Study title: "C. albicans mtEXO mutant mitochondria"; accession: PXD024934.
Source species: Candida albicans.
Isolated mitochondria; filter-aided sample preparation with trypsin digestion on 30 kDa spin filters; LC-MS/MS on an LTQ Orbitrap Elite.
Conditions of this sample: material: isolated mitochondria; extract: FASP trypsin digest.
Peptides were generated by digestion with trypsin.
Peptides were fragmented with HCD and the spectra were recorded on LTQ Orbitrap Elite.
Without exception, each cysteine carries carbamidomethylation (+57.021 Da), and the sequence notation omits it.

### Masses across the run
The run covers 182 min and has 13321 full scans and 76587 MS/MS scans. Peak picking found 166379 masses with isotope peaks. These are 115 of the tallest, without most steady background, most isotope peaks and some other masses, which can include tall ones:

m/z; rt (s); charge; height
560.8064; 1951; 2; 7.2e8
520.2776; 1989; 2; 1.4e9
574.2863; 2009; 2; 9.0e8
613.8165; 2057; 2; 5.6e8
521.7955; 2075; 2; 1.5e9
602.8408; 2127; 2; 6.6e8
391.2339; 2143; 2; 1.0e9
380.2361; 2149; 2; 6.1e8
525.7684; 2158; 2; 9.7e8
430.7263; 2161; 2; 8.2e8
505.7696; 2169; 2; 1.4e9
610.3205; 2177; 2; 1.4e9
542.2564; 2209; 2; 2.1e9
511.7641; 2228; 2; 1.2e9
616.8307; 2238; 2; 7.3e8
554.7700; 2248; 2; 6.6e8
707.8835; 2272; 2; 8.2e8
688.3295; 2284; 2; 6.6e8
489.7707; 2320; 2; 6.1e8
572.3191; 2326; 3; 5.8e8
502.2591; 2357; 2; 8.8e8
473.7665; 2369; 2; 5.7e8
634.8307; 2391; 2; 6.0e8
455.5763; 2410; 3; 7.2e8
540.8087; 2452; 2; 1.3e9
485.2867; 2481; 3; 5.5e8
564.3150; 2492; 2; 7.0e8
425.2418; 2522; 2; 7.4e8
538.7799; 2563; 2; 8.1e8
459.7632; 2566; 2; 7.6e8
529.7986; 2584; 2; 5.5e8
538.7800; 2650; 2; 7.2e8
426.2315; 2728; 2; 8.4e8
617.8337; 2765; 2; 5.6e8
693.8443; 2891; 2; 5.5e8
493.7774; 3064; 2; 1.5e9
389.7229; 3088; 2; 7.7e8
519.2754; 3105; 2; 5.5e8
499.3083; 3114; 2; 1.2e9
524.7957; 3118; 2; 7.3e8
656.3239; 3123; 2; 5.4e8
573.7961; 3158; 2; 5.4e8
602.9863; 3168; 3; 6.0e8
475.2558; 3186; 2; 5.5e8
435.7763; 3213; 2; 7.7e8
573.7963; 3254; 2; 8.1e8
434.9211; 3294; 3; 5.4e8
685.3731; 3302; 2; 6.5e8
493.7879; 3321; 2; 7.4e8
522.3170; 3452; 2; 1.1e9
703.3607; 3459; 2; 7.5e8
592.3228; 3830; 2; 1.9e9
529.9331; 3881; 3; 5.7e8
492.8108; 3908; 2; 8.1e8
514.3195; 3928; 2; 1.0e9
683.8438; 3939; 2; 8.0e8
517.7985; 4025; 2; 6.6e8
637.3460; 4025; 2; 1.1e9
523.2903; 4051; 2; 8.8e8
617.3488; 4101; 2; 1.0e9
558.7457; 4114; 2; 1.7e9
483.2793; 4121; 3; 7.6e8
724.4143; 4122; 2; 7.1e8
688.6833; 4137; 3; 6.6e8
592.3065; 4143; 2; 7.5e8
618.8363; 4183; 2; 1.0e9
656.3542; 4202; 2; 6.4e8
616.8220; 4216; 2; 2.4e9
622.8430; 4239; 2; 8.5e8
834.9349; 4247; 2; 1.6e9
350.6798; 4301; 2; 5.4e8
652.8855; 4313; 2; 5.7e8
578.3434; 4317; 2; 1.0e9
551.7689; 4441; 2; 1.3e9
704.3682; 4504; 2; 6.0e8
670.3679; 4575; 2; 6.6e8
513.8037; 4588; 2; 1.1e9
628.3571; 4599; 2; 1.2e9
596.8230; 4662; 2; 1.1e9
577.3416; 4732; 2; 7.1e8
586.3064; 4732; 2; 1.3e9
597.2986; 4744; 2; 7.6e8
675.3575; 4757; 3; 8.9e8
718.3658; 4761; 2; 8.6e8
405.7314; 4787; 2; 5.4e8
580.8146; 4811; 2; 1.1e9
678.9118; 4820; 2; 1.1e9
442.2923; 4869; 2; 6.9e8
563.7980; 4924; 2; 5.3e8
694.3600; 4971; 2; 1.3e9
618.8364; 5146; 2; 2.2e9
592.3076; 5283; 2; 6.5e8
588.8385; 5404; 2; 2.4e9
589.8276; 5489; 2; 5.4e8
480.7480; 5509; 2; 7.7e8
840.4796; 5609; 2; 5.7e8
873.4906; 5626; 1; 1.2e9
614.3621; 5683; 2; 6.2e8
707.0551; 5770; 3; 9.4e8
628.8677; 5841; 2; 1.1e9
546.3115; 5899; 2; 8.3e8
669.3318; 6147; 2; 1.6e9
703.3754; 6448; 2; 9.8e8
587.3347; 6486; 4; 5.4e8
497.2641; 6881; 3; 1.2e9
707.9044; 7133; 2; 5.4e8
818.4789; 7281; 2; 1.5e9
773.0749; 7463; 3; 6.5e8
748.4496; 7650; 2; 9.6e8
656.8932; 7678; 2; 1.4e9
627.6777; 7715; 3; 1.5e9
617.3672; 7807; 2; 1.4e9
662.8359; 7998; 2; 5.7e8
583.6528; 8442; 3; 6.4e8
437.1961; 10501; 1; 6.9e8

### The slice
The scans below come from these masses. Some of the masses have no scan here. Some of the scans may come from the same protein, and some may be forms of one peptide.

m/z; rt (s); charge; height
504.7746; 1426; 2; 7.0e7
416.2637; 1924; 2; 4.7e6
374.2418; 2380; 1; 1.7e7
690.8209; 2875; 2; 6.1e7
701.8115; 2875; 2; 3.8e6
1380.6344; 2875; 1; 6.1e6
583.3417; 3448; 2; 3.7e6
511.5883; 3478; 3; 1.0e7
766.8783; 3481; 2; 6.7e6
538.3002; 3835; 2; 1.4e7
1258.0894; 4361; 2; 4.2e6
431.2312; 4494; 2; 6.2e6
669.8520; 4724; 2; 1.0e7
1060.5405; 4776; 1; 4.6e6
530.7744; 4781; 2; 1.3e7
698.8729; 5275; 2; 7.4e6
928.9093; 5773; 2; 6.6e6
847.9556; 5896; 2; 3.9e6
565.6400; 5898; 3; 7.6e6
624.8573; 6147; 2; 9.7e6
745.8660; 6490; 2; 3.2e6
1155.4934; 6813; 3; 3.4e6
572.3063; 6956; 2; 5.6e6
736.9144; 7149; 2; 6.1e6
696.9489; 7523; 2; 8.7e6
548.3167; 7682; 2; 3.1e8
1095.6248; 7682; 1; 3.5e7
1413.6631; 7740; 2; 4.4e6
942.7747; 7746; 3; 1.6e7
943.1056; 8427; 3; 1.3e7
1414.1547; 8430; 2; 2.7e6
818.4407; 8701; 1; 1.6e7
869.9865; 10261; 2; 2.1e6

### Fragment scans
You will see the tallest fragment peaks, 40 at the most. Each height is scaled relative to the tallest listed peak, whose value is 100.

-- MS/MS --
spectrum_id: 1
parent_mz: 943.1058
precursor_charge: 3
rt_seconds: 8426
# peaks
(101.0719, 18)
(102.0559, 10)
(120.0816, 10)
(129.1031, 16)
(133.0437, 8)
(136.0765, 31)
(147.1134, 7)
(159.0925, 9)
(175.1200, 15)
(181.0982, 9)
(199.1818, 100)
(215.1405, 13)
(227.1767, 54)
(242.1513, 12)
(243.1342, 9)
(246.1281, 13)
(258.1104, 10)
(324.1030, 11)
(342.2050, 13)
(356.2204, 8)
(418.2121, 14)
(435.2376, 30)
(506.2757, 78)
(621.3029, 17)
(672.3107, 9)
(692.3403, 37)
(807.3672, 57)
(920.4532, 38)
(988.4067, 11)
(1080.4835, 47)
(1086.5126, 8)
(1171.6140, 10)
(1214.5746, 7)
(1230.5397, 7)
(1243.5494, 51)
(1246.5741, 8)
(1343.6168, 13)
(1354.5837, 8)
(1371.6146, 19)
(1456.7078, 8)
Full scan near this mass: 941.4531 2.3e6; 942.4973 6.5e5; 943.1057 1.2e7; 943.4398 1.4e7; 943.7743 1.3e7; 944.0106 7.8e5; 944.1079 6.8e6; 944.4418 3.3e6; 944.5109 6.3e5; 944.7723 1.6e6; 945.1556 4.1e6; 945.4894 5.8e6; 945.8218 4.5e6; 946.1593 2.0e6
Leading candidate: LLEN(deam)GDKWEQELQYCIDADAPYR
Conf.: good
Source protein: 4Fe-4S ferredoxin-type domain-containing protein (CAALFM_C109020WA, A0A1D8PEH4)
Peak labels: {"imm Q": 101.0719, "imm E": 102.0559, "imm C(cam)": 133.0437, "imm Y": 136.0765, "imm W": 159.0925, "y1": 175.1200, "a2": 199.1818, "internal LE-CO": 215.1405, "b2": 227.1767, "internal LQ": 242.1513, "internal LE": 243.1342, "internal EQ": 258.1104, "internal YC": 324.1030, "b3": 356.2204, "y3-NH3": 418.2121, "y3": 435.2376, "y4": 506.2757, "y5": 621.3029, "b11++": 672.3107, "y6": 692.3403, "y7": 807.3672, "y8": 920.4532, "y9": 1080.4835, "b9": 1086.5126, "b10": 1214.5746, "y10": 1243.5494, "b11": 1343.6168, "y11-NH3": 1354.5837, "y11": 1371.6146, "b12": 1456.7078}

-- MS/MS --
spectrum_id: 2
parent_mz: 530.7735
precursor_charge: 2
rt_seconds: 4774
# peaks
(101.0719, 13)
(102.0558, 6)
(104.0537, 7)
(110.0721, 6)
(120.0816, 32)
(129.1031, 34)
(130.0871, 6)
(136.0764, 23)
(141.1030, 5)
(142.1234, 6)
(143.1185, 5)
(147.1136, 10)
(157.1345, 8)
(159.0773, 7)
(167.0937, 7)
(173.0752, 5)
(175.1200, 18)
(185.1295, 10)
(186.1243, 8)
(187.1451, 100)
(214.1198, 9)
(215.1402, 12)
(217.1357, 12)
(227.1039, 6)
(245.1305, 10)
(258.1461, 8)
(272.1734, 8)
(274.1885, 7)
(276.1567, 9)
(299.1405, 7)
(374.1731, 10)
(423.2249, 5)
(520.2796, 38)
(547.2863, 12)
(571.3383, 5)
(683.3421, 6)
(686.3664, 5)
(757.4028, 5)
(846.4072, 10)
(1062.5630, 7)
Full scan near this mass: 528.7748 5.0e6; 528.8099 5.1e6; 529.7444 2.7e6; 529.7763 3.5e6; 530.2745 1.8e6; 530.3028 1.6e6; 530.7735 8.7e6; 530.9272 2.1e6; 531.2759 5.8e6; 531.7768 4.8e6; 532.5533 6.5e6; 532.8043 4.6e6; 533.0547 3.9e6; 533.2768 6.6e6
Leading candidate: TIYYPFEK
Conf.: firm
Source protein: 4Fe-4S ferredoxin-type domain-containing protein (CAALFM_C109020WA, A0A1D8PEH4)
Peak labels: {"imm E": 102.0558, "imm F": 120.0816, "y1-H2O": 129.1031, "y1-NH3": 130.0871, "imm Y": 136.0764, "y1": 147.1136, "a2": 187.1451, "b2": 215.1402, "internal PF-CO": 217.1357, "internal PF": 245.1305, "y2-H2O": 258.1461, "y2": 276.1567, "internal PFE": 374.1731, "y3": 423.2249, "y4": 520.2796, "y5": 683.3421, "y6": 846.4072}

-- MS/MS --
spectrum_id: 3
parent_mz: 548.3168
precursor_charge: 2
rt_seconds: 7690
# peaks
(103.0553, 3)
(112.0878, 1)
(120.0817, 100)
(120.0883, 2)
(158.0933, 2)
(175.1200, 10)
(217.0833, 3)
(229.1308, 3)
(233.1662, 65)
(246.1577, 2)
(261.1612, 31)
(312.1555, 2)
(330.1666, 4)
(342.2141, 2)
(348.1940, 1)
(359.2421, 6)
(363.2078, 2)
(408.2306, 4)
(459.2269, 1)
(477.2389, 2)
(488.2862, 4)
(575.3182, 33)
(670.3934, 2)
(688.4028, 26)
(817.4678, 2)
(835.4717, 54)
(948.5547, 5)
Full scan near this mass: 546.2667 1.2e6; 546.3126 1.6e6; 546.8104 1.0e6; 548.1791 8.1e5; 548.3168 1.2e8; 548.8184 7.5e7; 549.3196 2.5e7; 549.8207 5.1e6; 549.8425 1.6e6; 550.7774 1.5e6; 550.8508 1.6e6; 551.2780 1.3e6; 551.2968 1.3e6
Leading candidate: FLFLSEIAR
Conf.: firm
Source protein: 4Fe-4S ferredoxin-type domain-containing protein (CAALFM_C109020WA, A0A1D8PEH4)
Peak labels: {"imm R-NH3": 112.0878, "imm F": 120.0817, "y1-NH3": 158.0933, "y1": 175.1200, "internal SE": 217.0833, "y2-NH3": 229.1308, "a2": 233.1662, "y2": 246.1577, "b2": 261.1612, "internal LSE-H2O": 312.1555, "internal LSE": 330.1666, "y3-NH3": 342.2141, "internal FLS": 348.1940, "y3": 359.2421, "b3": 408.2306, "internal FLSE": 477.2389, "y4": 488.2862, "y5": 575.3182, "y6-H2O": 670.3934, "y6": 688.4028, "y7-H2O": 817.4678, "y7": 835.4717, "y8": 948.5547}

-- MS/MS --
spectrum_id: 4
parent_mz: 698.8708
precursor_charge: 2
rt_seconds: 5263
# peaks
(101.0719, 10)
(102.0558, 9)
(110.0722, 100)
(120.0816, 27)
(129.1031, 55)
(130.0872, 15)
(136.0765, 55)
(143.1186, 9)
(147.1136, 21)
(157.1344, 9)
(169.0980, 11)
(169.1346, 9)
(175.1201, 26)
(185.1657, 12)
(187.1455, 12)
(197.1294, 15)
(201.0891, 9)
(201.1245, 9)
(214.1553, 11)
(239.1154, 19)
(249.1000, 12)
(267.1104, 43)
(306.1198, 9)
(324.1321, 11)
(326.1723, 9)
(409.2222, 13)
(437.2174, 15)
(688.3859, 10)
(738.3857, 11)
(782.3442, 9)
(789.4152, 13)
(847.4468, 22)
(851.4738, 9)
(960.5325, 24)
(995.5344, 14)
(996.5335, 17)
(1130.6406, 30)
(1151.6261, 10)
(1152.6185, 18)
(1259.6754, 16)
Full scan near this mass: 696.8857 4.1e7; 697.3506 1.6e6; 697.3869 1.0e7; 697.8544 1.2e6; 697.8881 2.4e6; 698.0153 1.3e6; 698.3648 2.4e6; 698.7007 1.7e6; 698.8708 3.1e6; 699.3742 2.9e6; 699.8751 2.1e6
Leading candidate: HEGILGAFSGVGPR
Conf.: good
Source protein: Mitochondrial thiamine pyrophosphate carrier 1 (CAALFM_C400820WA, Q59SL4)
Peak labels: {"imm E": 102.0558, "imm H": 110.0722, "imm F": 120.0816, "y1": 175.1201, "a2": 239.1154, "b2-H2O": 249.1000, "b2": 267.1104, "b3-H2O": 306.1198, "b3": 324.1321, "a4": 409.2222, "b4": 437.2174, "y9": 847.4468, "y10": 960.5325, "y12": 1130.6406, "y13": 1259.6754}

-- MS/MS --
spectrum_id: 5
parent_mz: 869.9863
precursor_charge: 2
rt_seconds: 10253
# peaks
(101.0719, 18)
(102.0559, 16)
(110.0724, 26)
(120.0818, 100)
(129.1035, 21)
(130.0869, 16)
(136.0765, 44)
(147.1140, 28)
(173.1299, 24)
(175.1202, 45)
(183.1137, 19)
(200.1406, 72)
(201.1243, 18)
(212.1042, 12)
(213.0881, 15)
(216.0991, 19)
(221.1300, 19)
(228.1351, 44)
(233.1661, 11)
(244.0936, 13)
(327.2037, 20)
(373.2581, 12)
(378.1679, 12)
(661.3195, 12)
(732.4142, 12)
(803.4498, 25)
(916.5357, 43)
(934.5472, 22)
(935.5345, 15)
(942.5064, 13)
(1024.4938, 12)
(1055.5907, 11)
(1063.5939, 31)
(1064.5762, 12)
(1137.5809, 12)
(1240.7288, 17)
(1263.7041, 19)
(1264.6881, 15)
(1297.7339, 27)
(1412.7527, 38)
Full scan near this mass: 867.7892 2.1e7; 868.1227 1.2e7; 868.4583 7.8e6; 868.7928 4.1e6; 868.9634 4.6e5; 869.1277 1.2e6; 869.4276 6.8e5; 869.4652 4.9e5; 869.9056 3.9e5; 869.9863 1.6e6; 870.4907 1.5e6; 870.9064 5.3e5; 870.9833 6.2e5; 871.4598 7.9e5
Leading candidate: NLVDGPNIIAMLDVVR
Conf.: firm
Source protein: Casein kinase II subunit alpha (CKA1, A0A1D8PUA2)
Peak labels: {"y1": 175.1202, "a2": 200.1406, "b2": 228.1351, "b3": 327.2037, "y3": 373.2581, "y6": 732.4142, "y7": 803.4498, "y8": 916.5357, "y11": 1240.7288, "y12": 1297.7339, "y13": 1412.7527}

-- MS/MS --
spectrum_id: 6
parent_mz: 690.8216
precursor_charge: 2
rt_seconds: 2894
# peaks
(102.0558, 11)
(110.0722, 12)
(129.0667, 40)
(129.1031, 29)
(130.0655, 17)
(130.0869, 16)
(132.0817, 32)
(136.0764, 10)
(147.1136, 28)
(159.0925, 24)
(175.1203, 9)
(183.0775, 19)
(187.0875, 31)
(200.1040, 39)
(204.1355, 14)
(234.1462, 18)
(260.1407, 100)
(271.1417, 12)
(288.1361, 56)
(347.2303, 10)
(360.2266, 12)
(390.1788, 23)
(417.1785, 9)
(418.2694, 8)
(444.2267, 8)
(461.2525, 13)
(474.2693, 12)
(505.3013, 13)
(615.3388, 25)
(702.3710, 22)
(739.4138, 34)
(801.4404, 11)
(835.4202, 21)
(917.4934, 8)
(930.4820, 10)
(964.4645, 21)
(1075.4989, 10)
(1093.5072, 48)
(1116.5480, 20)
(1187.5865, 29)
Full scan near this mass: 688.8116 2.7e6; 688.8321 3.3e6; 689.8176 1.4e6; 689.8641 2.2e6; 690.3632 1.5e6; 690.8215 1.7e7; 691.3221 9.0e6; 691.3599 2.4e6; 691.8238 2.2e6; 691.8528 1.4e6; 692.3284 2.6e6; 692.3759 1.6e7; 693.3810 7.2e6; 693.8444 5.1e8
Leading candidate: TWEESNESALSK
Conf.: firm
Source protein: 4Fe-4S ferredoxin-type domain-containing protein (CAALFM_C109020WA, A0A1D8PEH4)
Peak labels: {"imm E": 102.0558, "y1-H2O": 129.1031, "y1-NH3": 130.0869, "y1": 147.1136, "imm W": 159.0925, "y2": 234.1462, "a2": 260.1407, "b2": 288.1361, "y3": 347.2303, "b3": 417.1785, "y4": 418.2694, "y5": 505.3013, "y8": 835.4202, "y9": 964.4645, "y10-H2O": 1075.4989, "y10": 1093.5072}

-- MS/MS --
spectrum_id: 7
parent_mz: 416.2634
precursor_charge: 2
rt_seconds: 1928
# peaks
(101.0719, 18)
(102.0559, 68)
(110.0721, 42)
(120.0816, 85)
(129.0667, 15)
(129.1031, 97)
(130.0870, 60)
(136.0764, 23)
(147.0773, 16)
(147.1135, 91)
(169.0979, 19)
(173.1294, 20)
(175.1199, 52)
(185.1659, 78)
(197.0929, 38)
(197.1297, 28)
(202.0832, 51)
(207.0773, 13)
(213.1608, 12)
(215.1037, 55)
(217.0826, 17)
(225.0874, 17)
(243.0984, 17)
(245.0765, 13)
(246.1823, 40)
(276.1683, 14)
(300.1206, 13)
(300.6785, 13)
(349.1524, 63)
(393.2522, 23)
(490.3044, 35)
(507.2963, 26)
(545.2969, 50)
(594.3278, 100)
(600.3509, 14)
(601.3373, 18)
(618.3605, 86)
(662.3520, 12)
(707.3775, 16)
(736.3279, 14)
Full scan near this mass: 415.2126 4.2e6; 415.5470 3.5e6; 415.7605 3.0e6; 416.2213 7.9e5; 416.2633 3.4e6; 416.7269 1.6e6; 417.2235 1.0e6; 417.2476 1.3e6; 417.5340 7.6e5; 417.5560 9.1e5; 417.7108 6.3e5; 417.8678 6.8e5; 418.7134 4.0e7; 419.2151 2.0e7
Leading candidate: unidentified

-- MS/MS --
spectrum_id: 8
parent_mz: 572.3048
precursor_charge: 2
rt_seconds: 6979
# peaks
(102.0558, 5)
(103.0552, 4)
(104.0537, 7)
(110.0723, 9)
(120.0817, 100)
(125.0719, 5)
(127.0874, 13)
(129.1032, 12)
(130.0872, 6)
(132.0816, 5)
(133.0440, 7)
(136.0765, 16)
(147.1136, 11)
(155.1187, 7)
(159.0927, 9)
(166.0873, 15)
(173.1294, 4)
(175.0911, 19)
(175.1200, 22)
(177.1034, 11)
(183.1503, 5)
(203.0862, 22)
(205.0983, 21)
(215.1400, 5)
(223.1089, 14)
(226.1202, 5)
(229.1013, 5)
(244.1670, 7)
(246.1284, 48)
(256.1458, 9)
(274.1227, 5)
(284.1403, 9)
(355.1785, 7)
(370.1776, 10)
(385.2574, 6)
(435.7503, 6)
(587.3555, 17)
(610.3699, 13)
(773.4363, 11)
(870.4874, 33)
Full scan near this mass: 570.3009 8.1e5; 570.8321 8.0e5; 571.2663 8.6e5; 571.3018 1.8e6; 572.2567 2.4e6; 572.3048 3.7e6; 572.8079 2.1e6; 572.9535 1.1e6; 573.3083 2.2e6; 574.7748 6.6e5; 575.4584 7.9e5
Leading candidate: CLPWAIIDR
Conf.: firm
Source protein: C-4 methylsterol oxidase (ERG25, O59933)
Peak labels: {"a1": 133.0440, "imm W": 159.0927, "y1": 175.1200, "a2": 246.1284, "b2": 274.1227, "internal PWA": 355.1785, "y7++": 435.7503, "y5": 587.3555, "y6": 773.4363, "y7": 870.4874}

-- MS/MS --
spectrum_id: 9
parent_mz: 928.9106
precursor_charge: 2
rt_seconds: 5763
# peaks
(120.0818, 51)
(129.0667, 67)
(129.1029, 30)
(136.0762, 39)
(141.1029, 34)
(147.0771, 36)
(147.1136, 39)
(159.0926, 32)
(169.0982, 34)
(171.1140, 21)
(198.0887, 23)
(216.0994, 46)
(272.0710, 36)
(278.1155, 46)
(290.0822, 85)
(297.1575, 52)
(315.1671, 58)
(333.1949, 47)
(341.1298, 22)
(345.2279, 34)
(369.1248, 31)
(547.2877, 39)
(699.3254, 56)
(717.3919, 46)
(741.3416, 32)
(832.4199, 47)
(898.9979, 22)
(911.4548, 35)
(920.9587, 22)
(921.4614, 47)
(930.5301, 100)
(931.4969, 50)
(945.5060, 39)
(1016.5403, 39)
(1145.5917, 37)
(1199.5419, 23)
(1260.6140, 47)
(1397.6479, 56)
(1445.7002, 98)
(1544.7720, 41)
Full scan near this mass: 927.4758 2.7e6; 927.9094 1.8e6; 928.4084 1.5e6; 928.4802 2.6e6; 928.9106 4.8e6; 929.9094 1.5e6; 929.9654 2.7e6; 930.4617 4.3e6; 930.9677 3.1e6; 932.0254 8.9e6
Leading candidate: ECPAPTCGAGIFMANMK isolated at M+2
Conf.: good
Source protein: 40S ribosomal protein S31 (RPS31, A0A8H6F5X0)
Peak labels: {"imm F": 120.0818, "y1-H2O": 129.1029, "y1": 147.1136, "b2-H2O": 272.0710, "b2": 290.0822, "b3-H2O": 369.1248, "y13++": 699.3254, "y6": 741.3416, "y8": 911.4548, "y11": 1199.5419, "y13": 1397.6479}

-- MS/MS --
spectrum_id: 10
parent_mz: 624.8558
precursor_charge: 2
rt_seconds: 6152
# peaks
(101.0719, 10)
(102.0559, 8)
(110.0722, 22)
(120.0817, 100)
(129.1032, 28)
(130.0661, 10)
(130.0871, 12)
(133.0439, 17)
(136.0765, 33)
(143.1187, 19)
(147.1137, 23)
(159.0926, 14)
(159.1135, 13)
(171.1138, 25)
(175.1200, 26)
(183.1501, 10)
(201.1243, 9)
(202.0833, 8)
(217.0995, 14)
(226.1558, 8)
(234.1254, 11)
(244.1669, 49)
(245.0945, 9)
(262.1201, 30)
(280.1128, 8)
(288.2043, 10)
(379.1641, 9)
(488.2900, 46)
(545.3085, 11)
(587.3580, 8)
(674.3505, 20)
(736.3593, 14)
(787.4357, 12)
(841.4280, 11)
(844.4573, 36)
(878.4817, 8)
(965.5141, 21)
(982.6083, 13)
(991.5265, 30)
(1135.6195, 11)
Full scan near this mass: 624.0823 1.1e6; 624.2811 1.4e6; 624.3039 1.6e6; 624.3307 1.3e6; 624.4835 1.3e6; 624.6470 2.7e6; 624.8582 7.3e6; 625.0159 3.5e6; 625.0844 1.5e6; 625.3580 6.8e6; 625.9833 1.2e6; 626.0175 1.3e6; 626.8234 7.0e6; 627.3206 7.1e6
Leading candidate: IGISYQVPFPK
Conf.: firm
Source protein: C-4 methylsterol oxidase (ERG25, O59933)
Peak labels: {"imm Q": 101.0719, "imm F": 120.0817, "y1-H2O": 129.1032, "y1-NH3": 130.0871, "imm Y": 136.0765, "a2": 143.1187, "y1": 147.1137, "b2": 171.1138, "internal IS": 201.1243, "y2-H2O": 226.1558, "y2": 244.1669, "internal SYQ": 379.1641, "y4": 488.2900, "y5": 587.3580, "y7": 878.4817, "y8": 965.5141, "y10": 1135.6195}

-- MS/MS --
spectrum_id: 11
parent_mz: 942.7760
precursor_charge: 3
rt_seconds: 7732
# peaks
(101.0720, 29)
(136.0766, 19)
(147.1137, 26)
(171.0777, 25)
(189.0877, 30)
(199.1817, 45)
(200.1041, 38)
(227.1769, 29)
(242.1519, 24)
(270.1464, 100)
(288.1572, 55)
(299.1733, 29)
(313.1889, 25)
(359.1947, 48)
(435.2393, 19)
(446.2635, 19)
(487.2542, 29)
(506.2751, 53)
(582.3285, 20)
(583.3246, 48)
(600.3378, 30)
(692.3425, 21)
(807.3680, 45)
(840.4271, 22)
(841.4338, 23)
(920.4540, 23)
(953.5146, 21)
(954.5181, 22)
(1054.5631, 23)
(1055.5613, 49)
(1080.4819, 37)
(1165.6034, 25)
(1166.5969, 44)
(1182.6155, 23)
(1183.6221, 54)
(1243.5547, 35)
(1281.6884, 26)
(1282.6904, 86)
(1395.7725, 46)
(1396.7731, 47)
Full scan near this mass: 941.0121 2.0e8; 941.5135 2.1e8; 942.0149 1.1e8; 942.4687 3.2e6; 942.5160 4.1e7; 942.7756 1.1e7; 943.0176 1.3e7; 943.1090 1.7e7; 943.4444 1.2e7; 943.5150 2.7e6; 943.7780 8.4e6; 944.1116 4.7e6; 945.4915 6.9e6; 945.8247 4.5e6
Relative to scan 1, this peptide measures about 0.99 Da lighter. Shared peaks include scan 1's b2, y3, y4, y6, y7, y8, y9 and y10.
Leading candidate: LLENGDKWEQELQYCIDADAPYR
Conf.: good
Source protein: 4Fe-4S ferredoxin-type domain-containing protein (CAALFM_C109020WA, A0A1D8PEH4)
Peak labels: {"imm Q": 101.0720, "imm Y": 136.0766, "a2": 199.1817, "b2": 227.1769, "y3": 435.2393, "y4": 506.2751, "y6": 692.3425, "y7": 807.3680, "y8": 920.4540, "y9": 1080.4819, "y10": 1243.5547}

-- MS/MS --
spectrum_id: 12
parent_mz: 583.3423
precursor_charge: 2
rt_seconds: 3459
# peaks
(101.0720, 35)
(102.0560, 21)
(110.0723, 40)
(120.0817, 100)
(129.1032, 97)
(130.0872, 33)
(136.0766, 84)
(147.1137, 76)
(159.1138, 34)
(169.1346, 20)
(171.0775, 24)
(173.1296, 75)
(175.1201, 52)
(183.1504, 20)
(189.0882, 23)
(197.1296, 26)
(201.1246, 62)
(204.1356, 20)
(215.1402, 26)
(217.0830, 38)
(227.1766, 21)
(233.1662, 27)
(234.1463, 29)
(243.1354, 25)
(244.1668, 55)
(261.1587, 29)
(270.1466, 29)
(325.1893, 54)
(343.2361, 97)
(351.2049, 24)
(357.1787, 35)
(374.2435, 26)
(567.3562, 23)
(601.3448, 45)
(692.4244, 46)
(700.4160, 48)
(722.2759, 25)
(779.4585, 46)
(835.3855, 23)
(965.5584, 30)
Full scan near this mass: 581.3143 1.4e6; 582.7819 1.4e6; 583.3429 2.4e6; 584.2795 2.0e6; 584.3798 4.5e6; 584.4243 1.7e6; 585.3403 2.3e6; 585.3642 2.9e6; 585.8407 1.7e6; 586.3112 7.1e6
Leading candidate: SLSVSPLAHVR
Conf.: good
Source protein: 40S ribosomal protein S31 (RPS31, A0A8H6F5X0)
Peak labels: {"imm H": 110.0723, "a2": 173.1296, "y1": 175.1201, "b2": 201.1246, "b3-H2O": 270.1466, "y6": 692.4244, "y7": 779.4585, "y9": 965.5584}

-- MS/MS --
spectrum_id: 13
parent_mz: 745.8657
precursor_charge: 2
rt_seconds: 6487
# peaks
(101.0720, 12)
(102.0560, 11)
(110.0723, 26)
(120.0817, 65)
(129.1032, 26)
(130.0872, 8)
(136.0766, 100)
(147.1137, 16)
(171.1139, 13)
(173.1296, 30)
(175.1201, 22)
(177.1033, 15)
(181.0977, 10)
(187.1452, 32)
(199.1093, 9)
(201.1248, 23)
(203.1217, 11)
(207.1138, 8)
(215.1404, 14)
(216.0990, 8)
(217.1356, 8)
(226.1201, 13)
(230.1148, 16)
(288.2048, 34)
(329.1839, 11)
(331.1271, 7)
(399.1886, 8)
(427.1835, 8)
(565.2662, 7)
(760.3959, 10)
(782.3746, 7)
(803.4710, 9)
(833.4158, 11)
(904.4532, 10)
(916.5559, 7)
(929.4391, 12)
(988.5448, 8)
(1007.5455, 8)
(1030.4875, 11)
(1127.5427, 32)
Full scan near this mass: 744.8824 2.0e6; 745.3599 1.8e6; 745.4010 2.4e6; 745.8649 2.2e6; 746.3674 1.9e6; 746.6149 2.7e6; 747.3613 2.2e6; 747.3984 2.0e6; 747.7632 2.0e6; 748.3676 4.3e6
Leading candidate: SLYPTFTDYDIR
Conf.: firm
Source protein: Casein kinase II subunit alpha (CKA1, A0A1D8PUA2)
Peak labels: {"imm F": 120.0817, "imm Y": 136.0766, "internal PT-CO": 171.1139, "a2": 173.1296, "y1": 175.1201, "internal PT-H2O": 181.0977, "internal PT": 199.1093, "b2": 201.1248, "y2": 288.2048, "y6": 782.3746, "y7": 929.4391, "y8": 1030.4875, "y9": 1127.5427}

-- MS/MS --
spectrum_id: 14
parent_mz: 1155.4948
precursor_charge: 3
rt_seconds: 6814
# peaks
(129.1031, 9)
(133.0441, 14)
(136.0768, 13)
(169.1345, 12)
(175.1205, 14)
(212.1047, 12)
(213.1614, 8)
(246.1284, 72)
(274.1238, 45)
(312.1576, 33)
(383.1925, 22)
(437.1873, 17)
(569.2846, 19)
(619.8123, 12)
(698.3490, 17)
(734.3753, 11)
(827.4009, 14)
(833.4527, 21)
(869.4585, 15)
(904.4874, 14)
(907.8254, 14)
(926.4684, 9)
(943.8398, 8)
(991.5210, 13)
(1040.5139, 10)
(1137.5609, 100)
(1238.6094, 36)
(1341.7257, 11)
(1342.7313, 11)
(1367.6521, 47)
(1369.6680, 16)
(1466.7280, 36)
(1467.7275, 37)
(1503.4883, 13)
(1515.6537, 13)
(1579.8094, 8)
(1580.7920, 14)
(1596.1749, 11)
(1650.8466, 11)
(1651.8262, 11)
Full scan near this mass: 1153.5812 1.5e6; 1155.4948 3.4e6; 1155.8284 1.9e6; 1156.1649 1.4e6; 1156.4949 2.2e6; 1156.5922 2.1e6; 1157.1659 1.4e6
Leading candidate: CIYCGYCQESCPVDAIVETPNVEYSTATR plus a sodium ion in place of a proton (+21.982 Da), site not determined
Conf.: good
Source protein: 4Fe-4S ferredoxin-type domain-containing protein (CAALFM_C109020WA, A0A1D8PEH4)
Peak labels: {"a1": 133.0441, "imm Y": 136.0768, "y1": 175.1205, "internal PN": 212.1047, "internal IV": 213.1614, "a2": 246.1284, "b2": 274.1238, "internal PVD": 312.1576, "internal PVDA": 383.1925, "b3": 437.1873, "y10++": 569.2846, "y11++": 619.8123, "y6": 698.3490, "y7": 827.4009, "y8": 926.4684, "y9": 1040.5139, "y10": 1137.5609, "y11": 1238.6094, "y12": 1367.6521, "y13": 1466.7280, "y13 isotope": 1467.7275, "b11": 1503.4883, "y14": 1579.8094, "y27++": 1596.1749, "y15": 1650.8466}

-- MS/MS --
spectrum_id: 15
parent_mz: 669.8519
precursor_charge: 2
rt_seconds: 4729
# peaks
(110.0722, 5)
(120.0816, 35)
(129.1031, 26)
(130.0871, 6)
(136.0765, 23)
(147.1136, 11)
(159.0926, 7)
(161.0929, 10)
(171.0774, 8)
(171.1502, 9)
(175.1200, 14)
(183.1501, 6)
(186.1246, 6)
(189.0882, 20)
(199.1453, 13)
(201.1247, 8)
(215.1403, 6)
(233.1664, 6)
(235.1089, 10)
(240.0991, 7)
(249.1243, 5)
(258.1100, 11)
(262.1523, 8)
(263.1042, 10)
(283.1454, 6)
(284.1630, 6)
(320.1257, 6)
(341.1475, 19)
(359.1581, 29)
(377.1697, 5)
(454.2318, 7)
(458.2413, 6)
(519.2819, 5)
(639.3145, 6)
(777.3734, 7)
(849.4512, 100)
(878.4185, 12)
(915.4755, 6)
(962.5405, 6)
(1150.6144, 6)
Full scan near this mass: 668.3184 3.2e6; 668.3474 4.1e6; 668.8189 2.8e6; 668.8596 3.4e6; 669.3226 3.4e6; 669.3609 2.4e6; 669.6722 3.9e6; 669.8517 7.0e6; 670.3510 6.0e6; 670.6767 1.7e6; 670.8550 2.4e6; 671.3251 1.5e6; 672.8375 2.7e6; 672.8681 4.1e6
Leading candidate: TSSTIPLTFESR
Conf.: firm
Source protein: Mitochondrial thiamine pyrophosphate carrier 1 (CAALFM_C400820WA, Q59SL4)
Peak labels: {"imm F": 120.0816, "a2": 161.0929, "b2-H2O": 171.0774, "y1": 175.1200, "b2": 189.0882, "internal TI": 215.1403, "internal TF": 249.1243, "b3-H2O": 258.1100, "y2": 262.1523, "b4-H2O": 359.1581, "b4": 377.1697, "y5": 639.3145, "y7": 849.4512, "y8": 962.5405, "y10": 1150.6144}

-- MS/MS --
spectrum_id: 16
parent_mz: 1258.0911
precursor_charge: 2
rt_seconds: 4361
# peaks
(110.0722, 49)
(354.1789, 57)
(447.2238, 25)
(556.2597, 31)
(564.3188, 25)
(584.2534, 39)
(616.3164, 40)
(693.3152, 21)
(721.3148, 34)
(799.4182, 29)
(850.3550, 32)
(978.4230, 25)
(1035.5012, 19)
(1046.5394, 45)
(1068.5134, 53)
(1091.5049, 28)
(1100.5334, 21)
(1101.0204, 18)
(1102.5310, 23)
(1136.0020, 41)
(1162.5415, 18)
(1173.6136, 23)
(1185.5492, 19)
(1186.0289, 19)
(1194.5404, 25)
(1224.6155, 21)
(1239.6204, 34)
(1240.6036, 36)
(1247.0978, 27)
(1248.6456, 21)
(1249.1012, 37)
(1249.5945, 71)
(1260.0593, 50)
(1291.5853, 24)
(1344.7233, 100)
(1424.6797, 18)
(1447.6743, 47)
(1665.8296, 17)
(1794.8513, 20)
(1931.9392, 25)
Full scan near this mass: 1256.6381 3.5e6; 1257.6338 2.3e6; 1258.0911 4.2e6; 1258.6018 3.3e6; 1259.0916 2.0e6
Leading candidate: no confident match

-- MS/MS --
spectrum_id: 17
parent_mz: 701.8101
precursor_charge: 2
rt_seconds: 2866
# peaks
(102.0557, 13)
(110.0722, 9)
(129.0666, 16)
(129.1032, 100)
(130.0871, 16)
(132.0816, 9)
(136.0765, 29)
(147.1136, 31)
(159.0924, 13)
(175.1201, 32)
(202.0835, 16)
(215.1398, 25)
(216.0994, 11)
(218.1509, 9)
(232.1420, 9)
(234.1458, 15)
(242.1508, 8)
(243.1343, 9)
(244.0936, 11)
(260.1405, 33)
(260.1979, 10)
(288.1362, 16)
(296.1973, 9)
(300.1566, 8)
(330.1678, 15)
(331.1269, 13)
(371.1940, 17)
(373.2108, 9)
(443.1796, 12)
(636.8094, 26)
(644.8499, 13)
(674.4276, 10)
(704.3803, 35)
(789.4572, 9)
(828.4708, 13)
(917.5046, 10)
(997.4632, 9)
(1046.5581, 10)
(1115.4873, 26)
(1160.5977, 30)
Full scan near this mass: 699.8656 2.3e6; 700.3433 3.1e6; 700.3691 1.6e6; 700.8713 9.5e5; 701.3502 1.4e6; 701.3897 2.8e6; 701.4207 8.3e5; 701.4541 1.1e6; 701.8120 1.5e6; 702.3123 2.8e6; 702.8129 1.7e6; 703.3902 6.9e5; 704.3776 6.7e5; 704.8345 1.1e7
Leading candidate: TWEESNESALSK with a sodium ion in place of a proton (+21.982 Da); the site is not settled
Conf.: tentative
Source protein: 4Fe-4S ferredoxin-type domain-containing protein (CAALFM_C109020WA, A0A1D8PEH4), if the peptide is right
Peak labels: {"imm E": 102.0557, "y1-H2O": 129.1032, "y1-NH3": 130.0871, "y1": 147.1136, "imm W": 159.0924, "y2": 234.1458, "a2": 260.1405, "b2": 288.1362, "internal ESN": 331.1269, "y10": 1115.4873}

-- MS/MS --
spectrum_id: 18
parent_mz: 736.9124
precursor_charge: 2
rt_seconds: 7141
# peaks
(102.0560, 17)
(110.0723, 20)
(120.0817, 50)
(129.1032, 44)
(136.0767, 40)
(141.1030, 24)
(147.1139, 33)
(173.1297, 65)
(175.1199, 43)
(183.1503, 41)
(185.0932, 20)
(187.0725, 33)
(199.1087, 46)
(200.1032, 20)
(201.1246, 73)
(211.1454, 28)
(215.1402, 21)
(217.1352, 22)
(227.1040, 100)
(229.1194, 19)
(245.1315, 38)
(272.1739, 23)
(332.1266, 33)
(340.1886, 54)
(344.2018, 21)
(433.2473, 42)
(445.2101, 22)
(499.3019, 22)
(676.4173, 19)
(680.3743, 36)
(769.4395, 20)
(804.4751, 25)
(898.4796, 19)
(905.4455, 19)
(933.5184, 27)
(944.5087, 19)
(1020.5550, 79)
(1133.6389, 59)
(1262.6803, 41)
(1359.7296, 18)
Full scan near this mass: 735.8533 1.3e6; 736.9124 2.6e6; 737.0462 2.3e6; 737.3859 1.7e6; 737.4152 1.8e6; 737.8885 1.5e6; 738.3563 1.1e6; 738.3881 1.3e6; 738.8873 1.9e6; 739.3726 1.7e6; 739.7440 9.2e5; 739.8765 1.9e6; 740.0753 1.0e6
Leading candidate: IPELSEQFQILR
Conf.: firm
Source protein: 40S ribosomal protein S31 (RPS31, A0A8H6F5X0)
Peak labels: {"imm E": 102.0560, "imm F": 120.0817, "y1": 175.1199, "a2": 183.1503, "b2": 211.1454, "b3": 340.1886, "y5": 676.4173, "y11++": 680.3743, "y6": 804.4751, "y7": 933.5184, "y8": 1020.5550, "y9": 1133.6389, "y10": 1262.6803, "y11": 1359.7296}

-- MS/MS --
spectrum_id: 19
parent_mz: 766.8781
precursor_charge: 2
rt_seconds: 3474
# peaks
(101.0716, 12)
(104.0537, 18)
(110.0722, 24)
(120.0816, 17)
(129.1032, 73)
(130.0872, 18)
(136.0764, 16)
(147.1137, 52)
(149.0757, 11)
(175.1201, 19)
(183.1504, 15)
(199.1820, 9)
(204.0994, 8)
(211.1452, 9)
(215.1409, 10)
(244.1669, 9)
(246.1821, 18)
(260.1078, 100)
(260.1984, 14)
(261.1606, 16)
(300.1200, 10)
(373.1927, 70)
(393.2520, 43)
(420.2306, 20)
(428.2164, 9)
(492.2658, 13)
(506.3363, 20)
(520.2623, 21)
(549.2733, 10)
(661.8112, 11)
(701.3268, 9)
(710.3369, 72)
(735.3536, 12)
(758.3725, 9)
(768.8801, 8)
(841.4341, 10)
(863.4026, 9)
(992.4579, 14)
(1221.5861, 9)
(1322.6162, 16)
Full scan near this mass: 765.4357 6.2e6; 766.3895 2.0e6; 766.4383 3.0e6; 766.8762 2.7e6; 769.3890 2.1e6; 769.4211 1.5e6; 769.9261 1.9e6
Leading candidate: IPSDKEQWECLK
Conf.: firm
Source protein: C-4 methylsterol oxidase (ERG25, O59933)
Peak labels: {"imm Q": 101.0716, "y1-H2O": 129.1032, "y1-NH3": 130.0872, "y1": 147.1137, "a2": 183.1504, "b2": 211.1452, "y2": 260.1984, "internal PSD": 300.1200, "y3": 420.2306, "internal PSDK": 428.2164, "y4": 549.2733, "y10++": 661.8112, "y11-H2O++": 701.3268, "y11++": 710.3369, "y5": 735.3536, "prec-NH3++": 758.3725, "y7": 992.4579, "y10": 1322.6162}

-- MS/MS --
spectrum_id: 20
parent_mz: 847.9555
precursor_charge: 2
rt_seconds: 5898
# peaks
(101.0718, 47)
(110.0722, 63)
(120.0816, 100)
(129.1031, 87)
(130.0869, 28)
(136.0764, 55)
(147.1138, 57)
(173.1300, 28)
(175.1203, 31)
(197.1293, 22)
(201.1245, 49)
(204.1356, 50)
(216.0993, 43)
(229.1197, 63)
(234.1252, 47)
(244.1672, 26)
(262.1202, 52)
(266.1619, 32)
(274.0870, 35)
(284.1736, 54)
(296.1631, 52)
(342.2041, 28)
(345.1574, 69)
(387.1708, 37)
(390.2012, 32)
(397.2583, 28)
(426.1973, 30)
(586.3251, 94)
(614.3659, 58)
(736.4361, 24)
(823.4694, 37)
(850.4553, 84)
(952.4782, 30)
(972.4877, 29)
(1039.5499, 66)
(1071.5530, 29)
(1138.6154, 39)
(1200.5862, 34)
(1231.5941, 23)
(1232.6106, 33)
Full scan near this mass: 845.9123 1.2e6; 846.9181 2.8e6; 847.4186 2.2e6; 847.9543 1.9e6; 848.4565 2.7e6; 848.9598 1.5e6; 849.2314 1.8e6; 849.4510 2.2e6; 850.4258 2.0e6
Leading candidate: LDLSQVTDSPLEIHK
Conf.: firm
Source protein: Replication factor A protein 3 (RFA3, Q5APD5)
Peak labels: {"imm Q": 101.0718, "imm H": 110.0722, "y1-H2O": 129.1031, "y1-NH3": 130.0869, "y1": 147.1138, "a2": 201.1245, "b2": 229.1197, "y2-H2O": 266.1619, "y2": 284.1736, "b3": 342.2041, "y3": 397.2583, "y6": 736.4361, "y7": 823.4694, "y9": 1039.5499, "y10": 1138.6154}

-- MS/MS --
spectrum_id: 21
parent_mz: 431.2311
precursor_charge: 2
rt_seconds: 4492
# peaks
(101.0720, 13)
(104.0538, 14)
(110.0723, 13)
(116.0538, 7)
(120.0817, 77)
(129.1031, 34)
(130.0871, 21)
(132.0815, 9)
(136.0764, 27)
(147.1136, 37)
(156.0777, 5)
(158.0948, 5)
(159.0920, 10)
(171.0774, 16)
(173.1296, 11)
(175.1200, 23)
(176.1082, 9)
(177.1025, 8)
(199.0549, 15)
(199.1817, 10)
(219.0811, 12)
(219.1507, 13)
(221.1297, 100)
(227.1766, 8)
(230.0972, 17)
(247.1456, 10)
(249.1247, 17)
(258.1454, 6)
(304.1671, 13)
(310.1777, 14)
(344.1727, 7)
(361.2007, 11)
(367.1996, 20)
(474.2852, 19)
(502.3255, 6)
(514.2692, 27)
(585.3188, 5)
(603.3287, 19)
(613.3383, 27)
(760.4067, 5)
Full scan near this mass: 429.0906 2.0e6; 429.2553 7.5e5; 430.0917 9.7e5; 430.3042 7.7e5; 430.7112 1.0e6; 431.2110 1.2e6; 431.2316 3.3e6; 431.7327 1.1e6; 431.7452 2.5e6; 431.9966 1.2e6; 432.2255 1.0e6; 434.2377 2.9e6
Leading candidate: TFVFGYK
Conf.: firm
Source protein: Mitochondrial thiamine pyrophosphate carrier 1 (CAALFM_C400820WA, Q59SL4)
Peak labels: {"imm F": 120.0817, "y1-H2O": 129.1031, "y1-NH3": 130.0871, "imm Y": 136.0764, "y1": 147.1136, "internal FV-CO": 219.1507, "a2": 221.1297, "internal FV": 247.1456, "b2": 249.1247, "internal VFG": 304.1671, "y2": 310.1777, "y3": 367.1996, "y4": 514.2692, "y5": 613.3383, "y6": 760.4067}

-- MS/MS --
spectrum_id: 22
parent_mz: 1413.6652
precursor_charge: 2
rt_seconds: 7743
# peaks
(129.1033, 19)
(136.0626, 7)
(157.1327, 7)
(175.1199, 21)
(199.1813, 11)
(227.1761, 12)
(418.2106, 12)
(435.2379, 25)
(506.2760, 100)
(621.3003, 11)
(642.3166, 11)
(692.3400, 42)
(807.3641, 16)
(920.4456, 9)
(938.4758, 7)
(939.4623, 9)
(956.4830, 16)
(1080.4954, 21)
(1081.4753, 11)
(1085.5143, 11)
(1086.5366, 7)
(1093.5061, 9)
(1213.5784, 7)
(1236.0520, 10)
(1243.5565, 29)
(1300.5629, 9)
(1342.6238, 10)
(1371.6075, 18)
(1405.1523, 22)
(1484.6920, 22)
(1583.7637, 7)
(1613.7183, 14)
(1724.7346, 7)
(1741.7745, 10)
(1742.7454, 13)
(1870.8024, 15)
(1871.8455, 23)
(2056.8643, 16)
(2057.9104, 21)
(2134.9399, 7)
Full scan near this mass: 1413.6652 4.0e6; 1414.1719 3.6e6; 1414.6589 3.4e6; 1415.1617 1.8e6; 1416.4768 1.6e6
Same neutral mass as scan 11, in a different charge state and at about the same time. Shared peaks include that scan's b2, y3, y4, y6, y7, y8, y9 and y10.
Leading candidate: LLENGDKWEQELQYCIDADAPYR
Conf.: firm
Source protein: 4Fe-4S ferredoxin-type domain-containing protein (CAALFM_C109020WA, A0A1D8PEH4)
Peak labels: {"y1": 175.1199, "a2": 199.1813, "b2": 227.1761, "y3-NH3": 418.2106, "y3": 435.2379, "y4": 506.2760, "y5": 621.3003, "b6": 642.3166, "y6": 692.3400, "y7": 807.3641, "y8": 920.4456, "b8-H2O": 938.4758, "b8-NH3": 939.4623, "b8": 956.4830, "y9": 1080.4954, "b9": 1085.5143, "b10": 1213.5784, "y20++": 1236.0520, "y10": 1243.5565, "y21++": 1300.5629, "b11": 1342.6238, "y11": 1371.6075, "prec-NH3++": 1405.1523, "y12": 1484.6920, "b13": 1583.7637, "y13": 1613.7183, "y14-NH3": 1724.7346, "y14": 1741.7745, "y15": 1870.8024, "b17": 2134.9399}

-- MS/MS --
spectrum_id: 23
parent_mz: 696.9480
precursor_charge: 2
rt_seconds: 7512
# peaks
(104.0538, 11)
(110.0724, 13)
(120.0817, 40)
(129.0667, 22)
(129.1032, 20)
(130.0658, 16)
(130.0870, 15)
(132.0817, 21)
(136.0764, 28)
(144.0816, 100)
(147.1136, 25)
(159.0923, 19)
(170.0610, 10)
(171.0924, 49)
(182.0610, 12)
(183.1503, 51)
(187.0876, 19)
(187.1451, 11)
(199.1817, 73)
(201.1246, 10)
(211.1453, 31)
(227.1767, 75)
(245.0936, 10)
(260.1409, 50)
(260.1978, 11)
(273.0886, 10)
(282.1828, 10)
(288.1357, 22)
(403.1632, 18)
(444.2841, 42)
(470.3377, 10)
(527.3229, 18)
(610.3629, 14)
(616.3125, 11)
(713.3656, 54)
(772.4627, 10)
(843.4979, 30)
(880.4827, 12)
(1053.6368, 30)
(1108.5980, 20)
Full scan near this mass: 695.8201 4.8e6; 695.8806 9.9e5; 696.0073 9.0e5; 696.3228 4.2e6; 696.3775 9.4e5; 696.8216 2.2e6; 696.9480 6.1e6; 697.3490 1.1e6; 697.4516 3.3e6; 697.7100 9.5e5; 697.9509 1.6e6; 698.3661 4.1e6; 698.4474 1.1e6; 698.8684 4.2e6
Leading candidate: IILPIATNIPSIK
Conf.: firm
Source protein: 40S ribosomal protein S31 (RPS31, A0A8H6F5X0)
Peak labels: {"y1-H2O": 129.1032, "y1-NH3": 130.0870, "y1": 147.1136, "a2": 199.1817, "b2": 227.1767, "y2": 260.1978, "internal PIA": 282.1828, "y4": 444.2841, "y10++": 527.3229, "internal PIATNI": 610.3629, "y7": 772.4627, "y8": 843.4979, "y10": 1053.6368}

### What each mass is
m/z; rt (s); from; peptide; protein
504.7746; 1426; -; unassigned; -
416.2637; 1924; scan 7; unassigned; -
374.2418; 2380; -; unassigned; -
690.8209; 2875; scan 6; TWEESNESALSK; 4Fe-4S ferredoxin-type domain-containing protein (A0A1D8PEH4)
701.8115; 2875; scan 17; TWEESNESALSK with a sodium ion in place of a proton (+21.982 Da) (unlocalised) (only a guess); 4Fe-4S ferredoxin-type domain-containing protein (A0A1D8PEH4), if the peptide is right
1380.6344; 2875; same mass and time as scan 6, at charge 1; TWEESNESALSK; 4Fe-4S ferredoxin-type domain-containing protein (A0A1D8PEH4)
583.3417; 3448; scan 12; SLSVSPLAHVR; RPS31
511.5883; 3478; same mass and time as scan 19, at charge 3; IPSDKEQWECLK; ERG25
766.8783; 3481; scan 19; IPSDKEQWECLK; ERG25
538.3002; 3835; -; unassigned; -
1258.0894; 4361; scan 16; unassigned; -
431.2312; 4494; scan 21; TFVFGYK; Mitochondrial thiamine pyrophosphate carrier 1 (Q59SL4)
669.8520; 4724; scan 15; TSSTIPLTFESR; Mitochondrial thiamine pyrophosphate carrier 1 (Q59SL4)
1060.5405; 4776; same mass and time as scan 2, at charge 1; TIYYPFEK; 4Fe-4S ferredoxin-type domain-containing protein (A0A1D8PEH4)
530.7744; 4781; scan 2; TIYYPFEK; 4Fe-4S ferredoxin-type domain-containing protein (A0A1D8PEH4)
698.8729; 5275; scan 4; HEGILGAFSGVGPR; Mitochondrial thiamine pyrophosphate carrier 1 (Q59SL4)
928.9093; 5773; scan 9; ECPAPTCGAGIFMANMK isolated at M+2; RPS31
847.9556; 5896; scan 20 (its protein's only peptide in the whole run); LDLSQVTDSPLEIHK; RFA3 (rests on one peptide)
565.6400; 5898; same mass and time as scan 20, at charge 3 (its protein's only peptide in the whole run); LDLSQVTDSPLEIHK; RFA3 (rests on one peptide)
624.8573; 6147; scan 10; IGISYQVPFPK; ERG25
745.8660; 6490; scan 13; SLYPTFTDYDIR; CKA1
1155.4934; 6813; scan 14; CIYCGYCQESCPVDAIVETPNVEYSTATR with a sodium ion in place of a proton (+21.982 Da) (unlocalised); 4Fe-4S ferredoxin-type domain-containing protein (A0A1D8PEH4)
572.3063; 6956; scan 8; CLPWAIIDR; ERG25
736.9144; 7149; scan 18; IPELSEQFQILR; RPS31
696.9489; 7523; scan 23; IILPIATNIPSIK; RPS31
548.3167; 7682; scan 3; FLFLSEIAR; 4Fe-4S ferredoxin-type domain-containing protein (A0A1D8PEH4)
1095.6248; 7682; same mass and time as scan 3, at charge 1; FLFLSEIAR; 4Fe-4S ferredoxin-type domain-containing protein (A0A1D8PEH4)
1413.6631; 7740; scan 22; LLENGDKWEQELQYCIDADAPYR; 4Fe-4S ferredoxin-type domain-containing protein (A0A1D8PEH4)
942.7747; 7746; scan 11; LLENGDKWEQELQYCIDADAPYR; 4Fe-4S ferredoxin-type domain-containing protein (A0A1D8PEH4)
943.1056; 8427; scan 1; LLEN(deam)GDKWEQELQYCIDADAPYR; 4Fe-4S ferredoxin-type domain-containing protein (A0A1D8PEH4)
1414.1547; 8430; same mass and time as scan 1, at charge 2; LLEN(deam)GDKWEQELQYCIDADAPYR; 4Fe-4S ferredoxin-type domain-containing protein (A0A1D8PEH4)
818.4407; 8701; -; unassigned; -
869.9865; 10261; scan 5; NLVDGPNIIAMLDVVR; CKA1

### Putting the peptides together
- Scans 1, 2, 3, 6, 11, 14 and 22: 5 peptides of 4Fe-4S ferredoxin-type domain-containing protein (CAALFM_C109020WA, A0A1D8PEH4). These scans cover residues 80-91, 95-103, 118-125, 187-215 and 225-247 of its 247 residues. Scan 17 may belong here too.
- Scans 4, 15 and 21: 3 peptides of Mitochondrial thiamine pyrophosphate carrier 1 (CAALFM_C400820WA, Q59SL4). These scans cover residues 6-17, 205-211 and 317-330 of its 366 residues.
- Scans 5 and 13: 2 peptides of Casein kinase II subunit alpha (CKA1, A0A1D8PUA2). These scans cover residues 91-106 and 127-138 of its 335 residues.
- Scans 8, 10 and 19: 3 peptides of C-4 methylsterol oxidase (ERG25, O59933). These scans cover residues 70-78, 92-103 and 127-137 of its 308 residues.
- Scans 9, 12, 18 and 23: 4 peptides of 40S ribosomal protein S31 (RPS31, A0A8H6F5X0). These scans cover residues 120-136, 477-487, 656-668 and 796-807 of its 859 residues.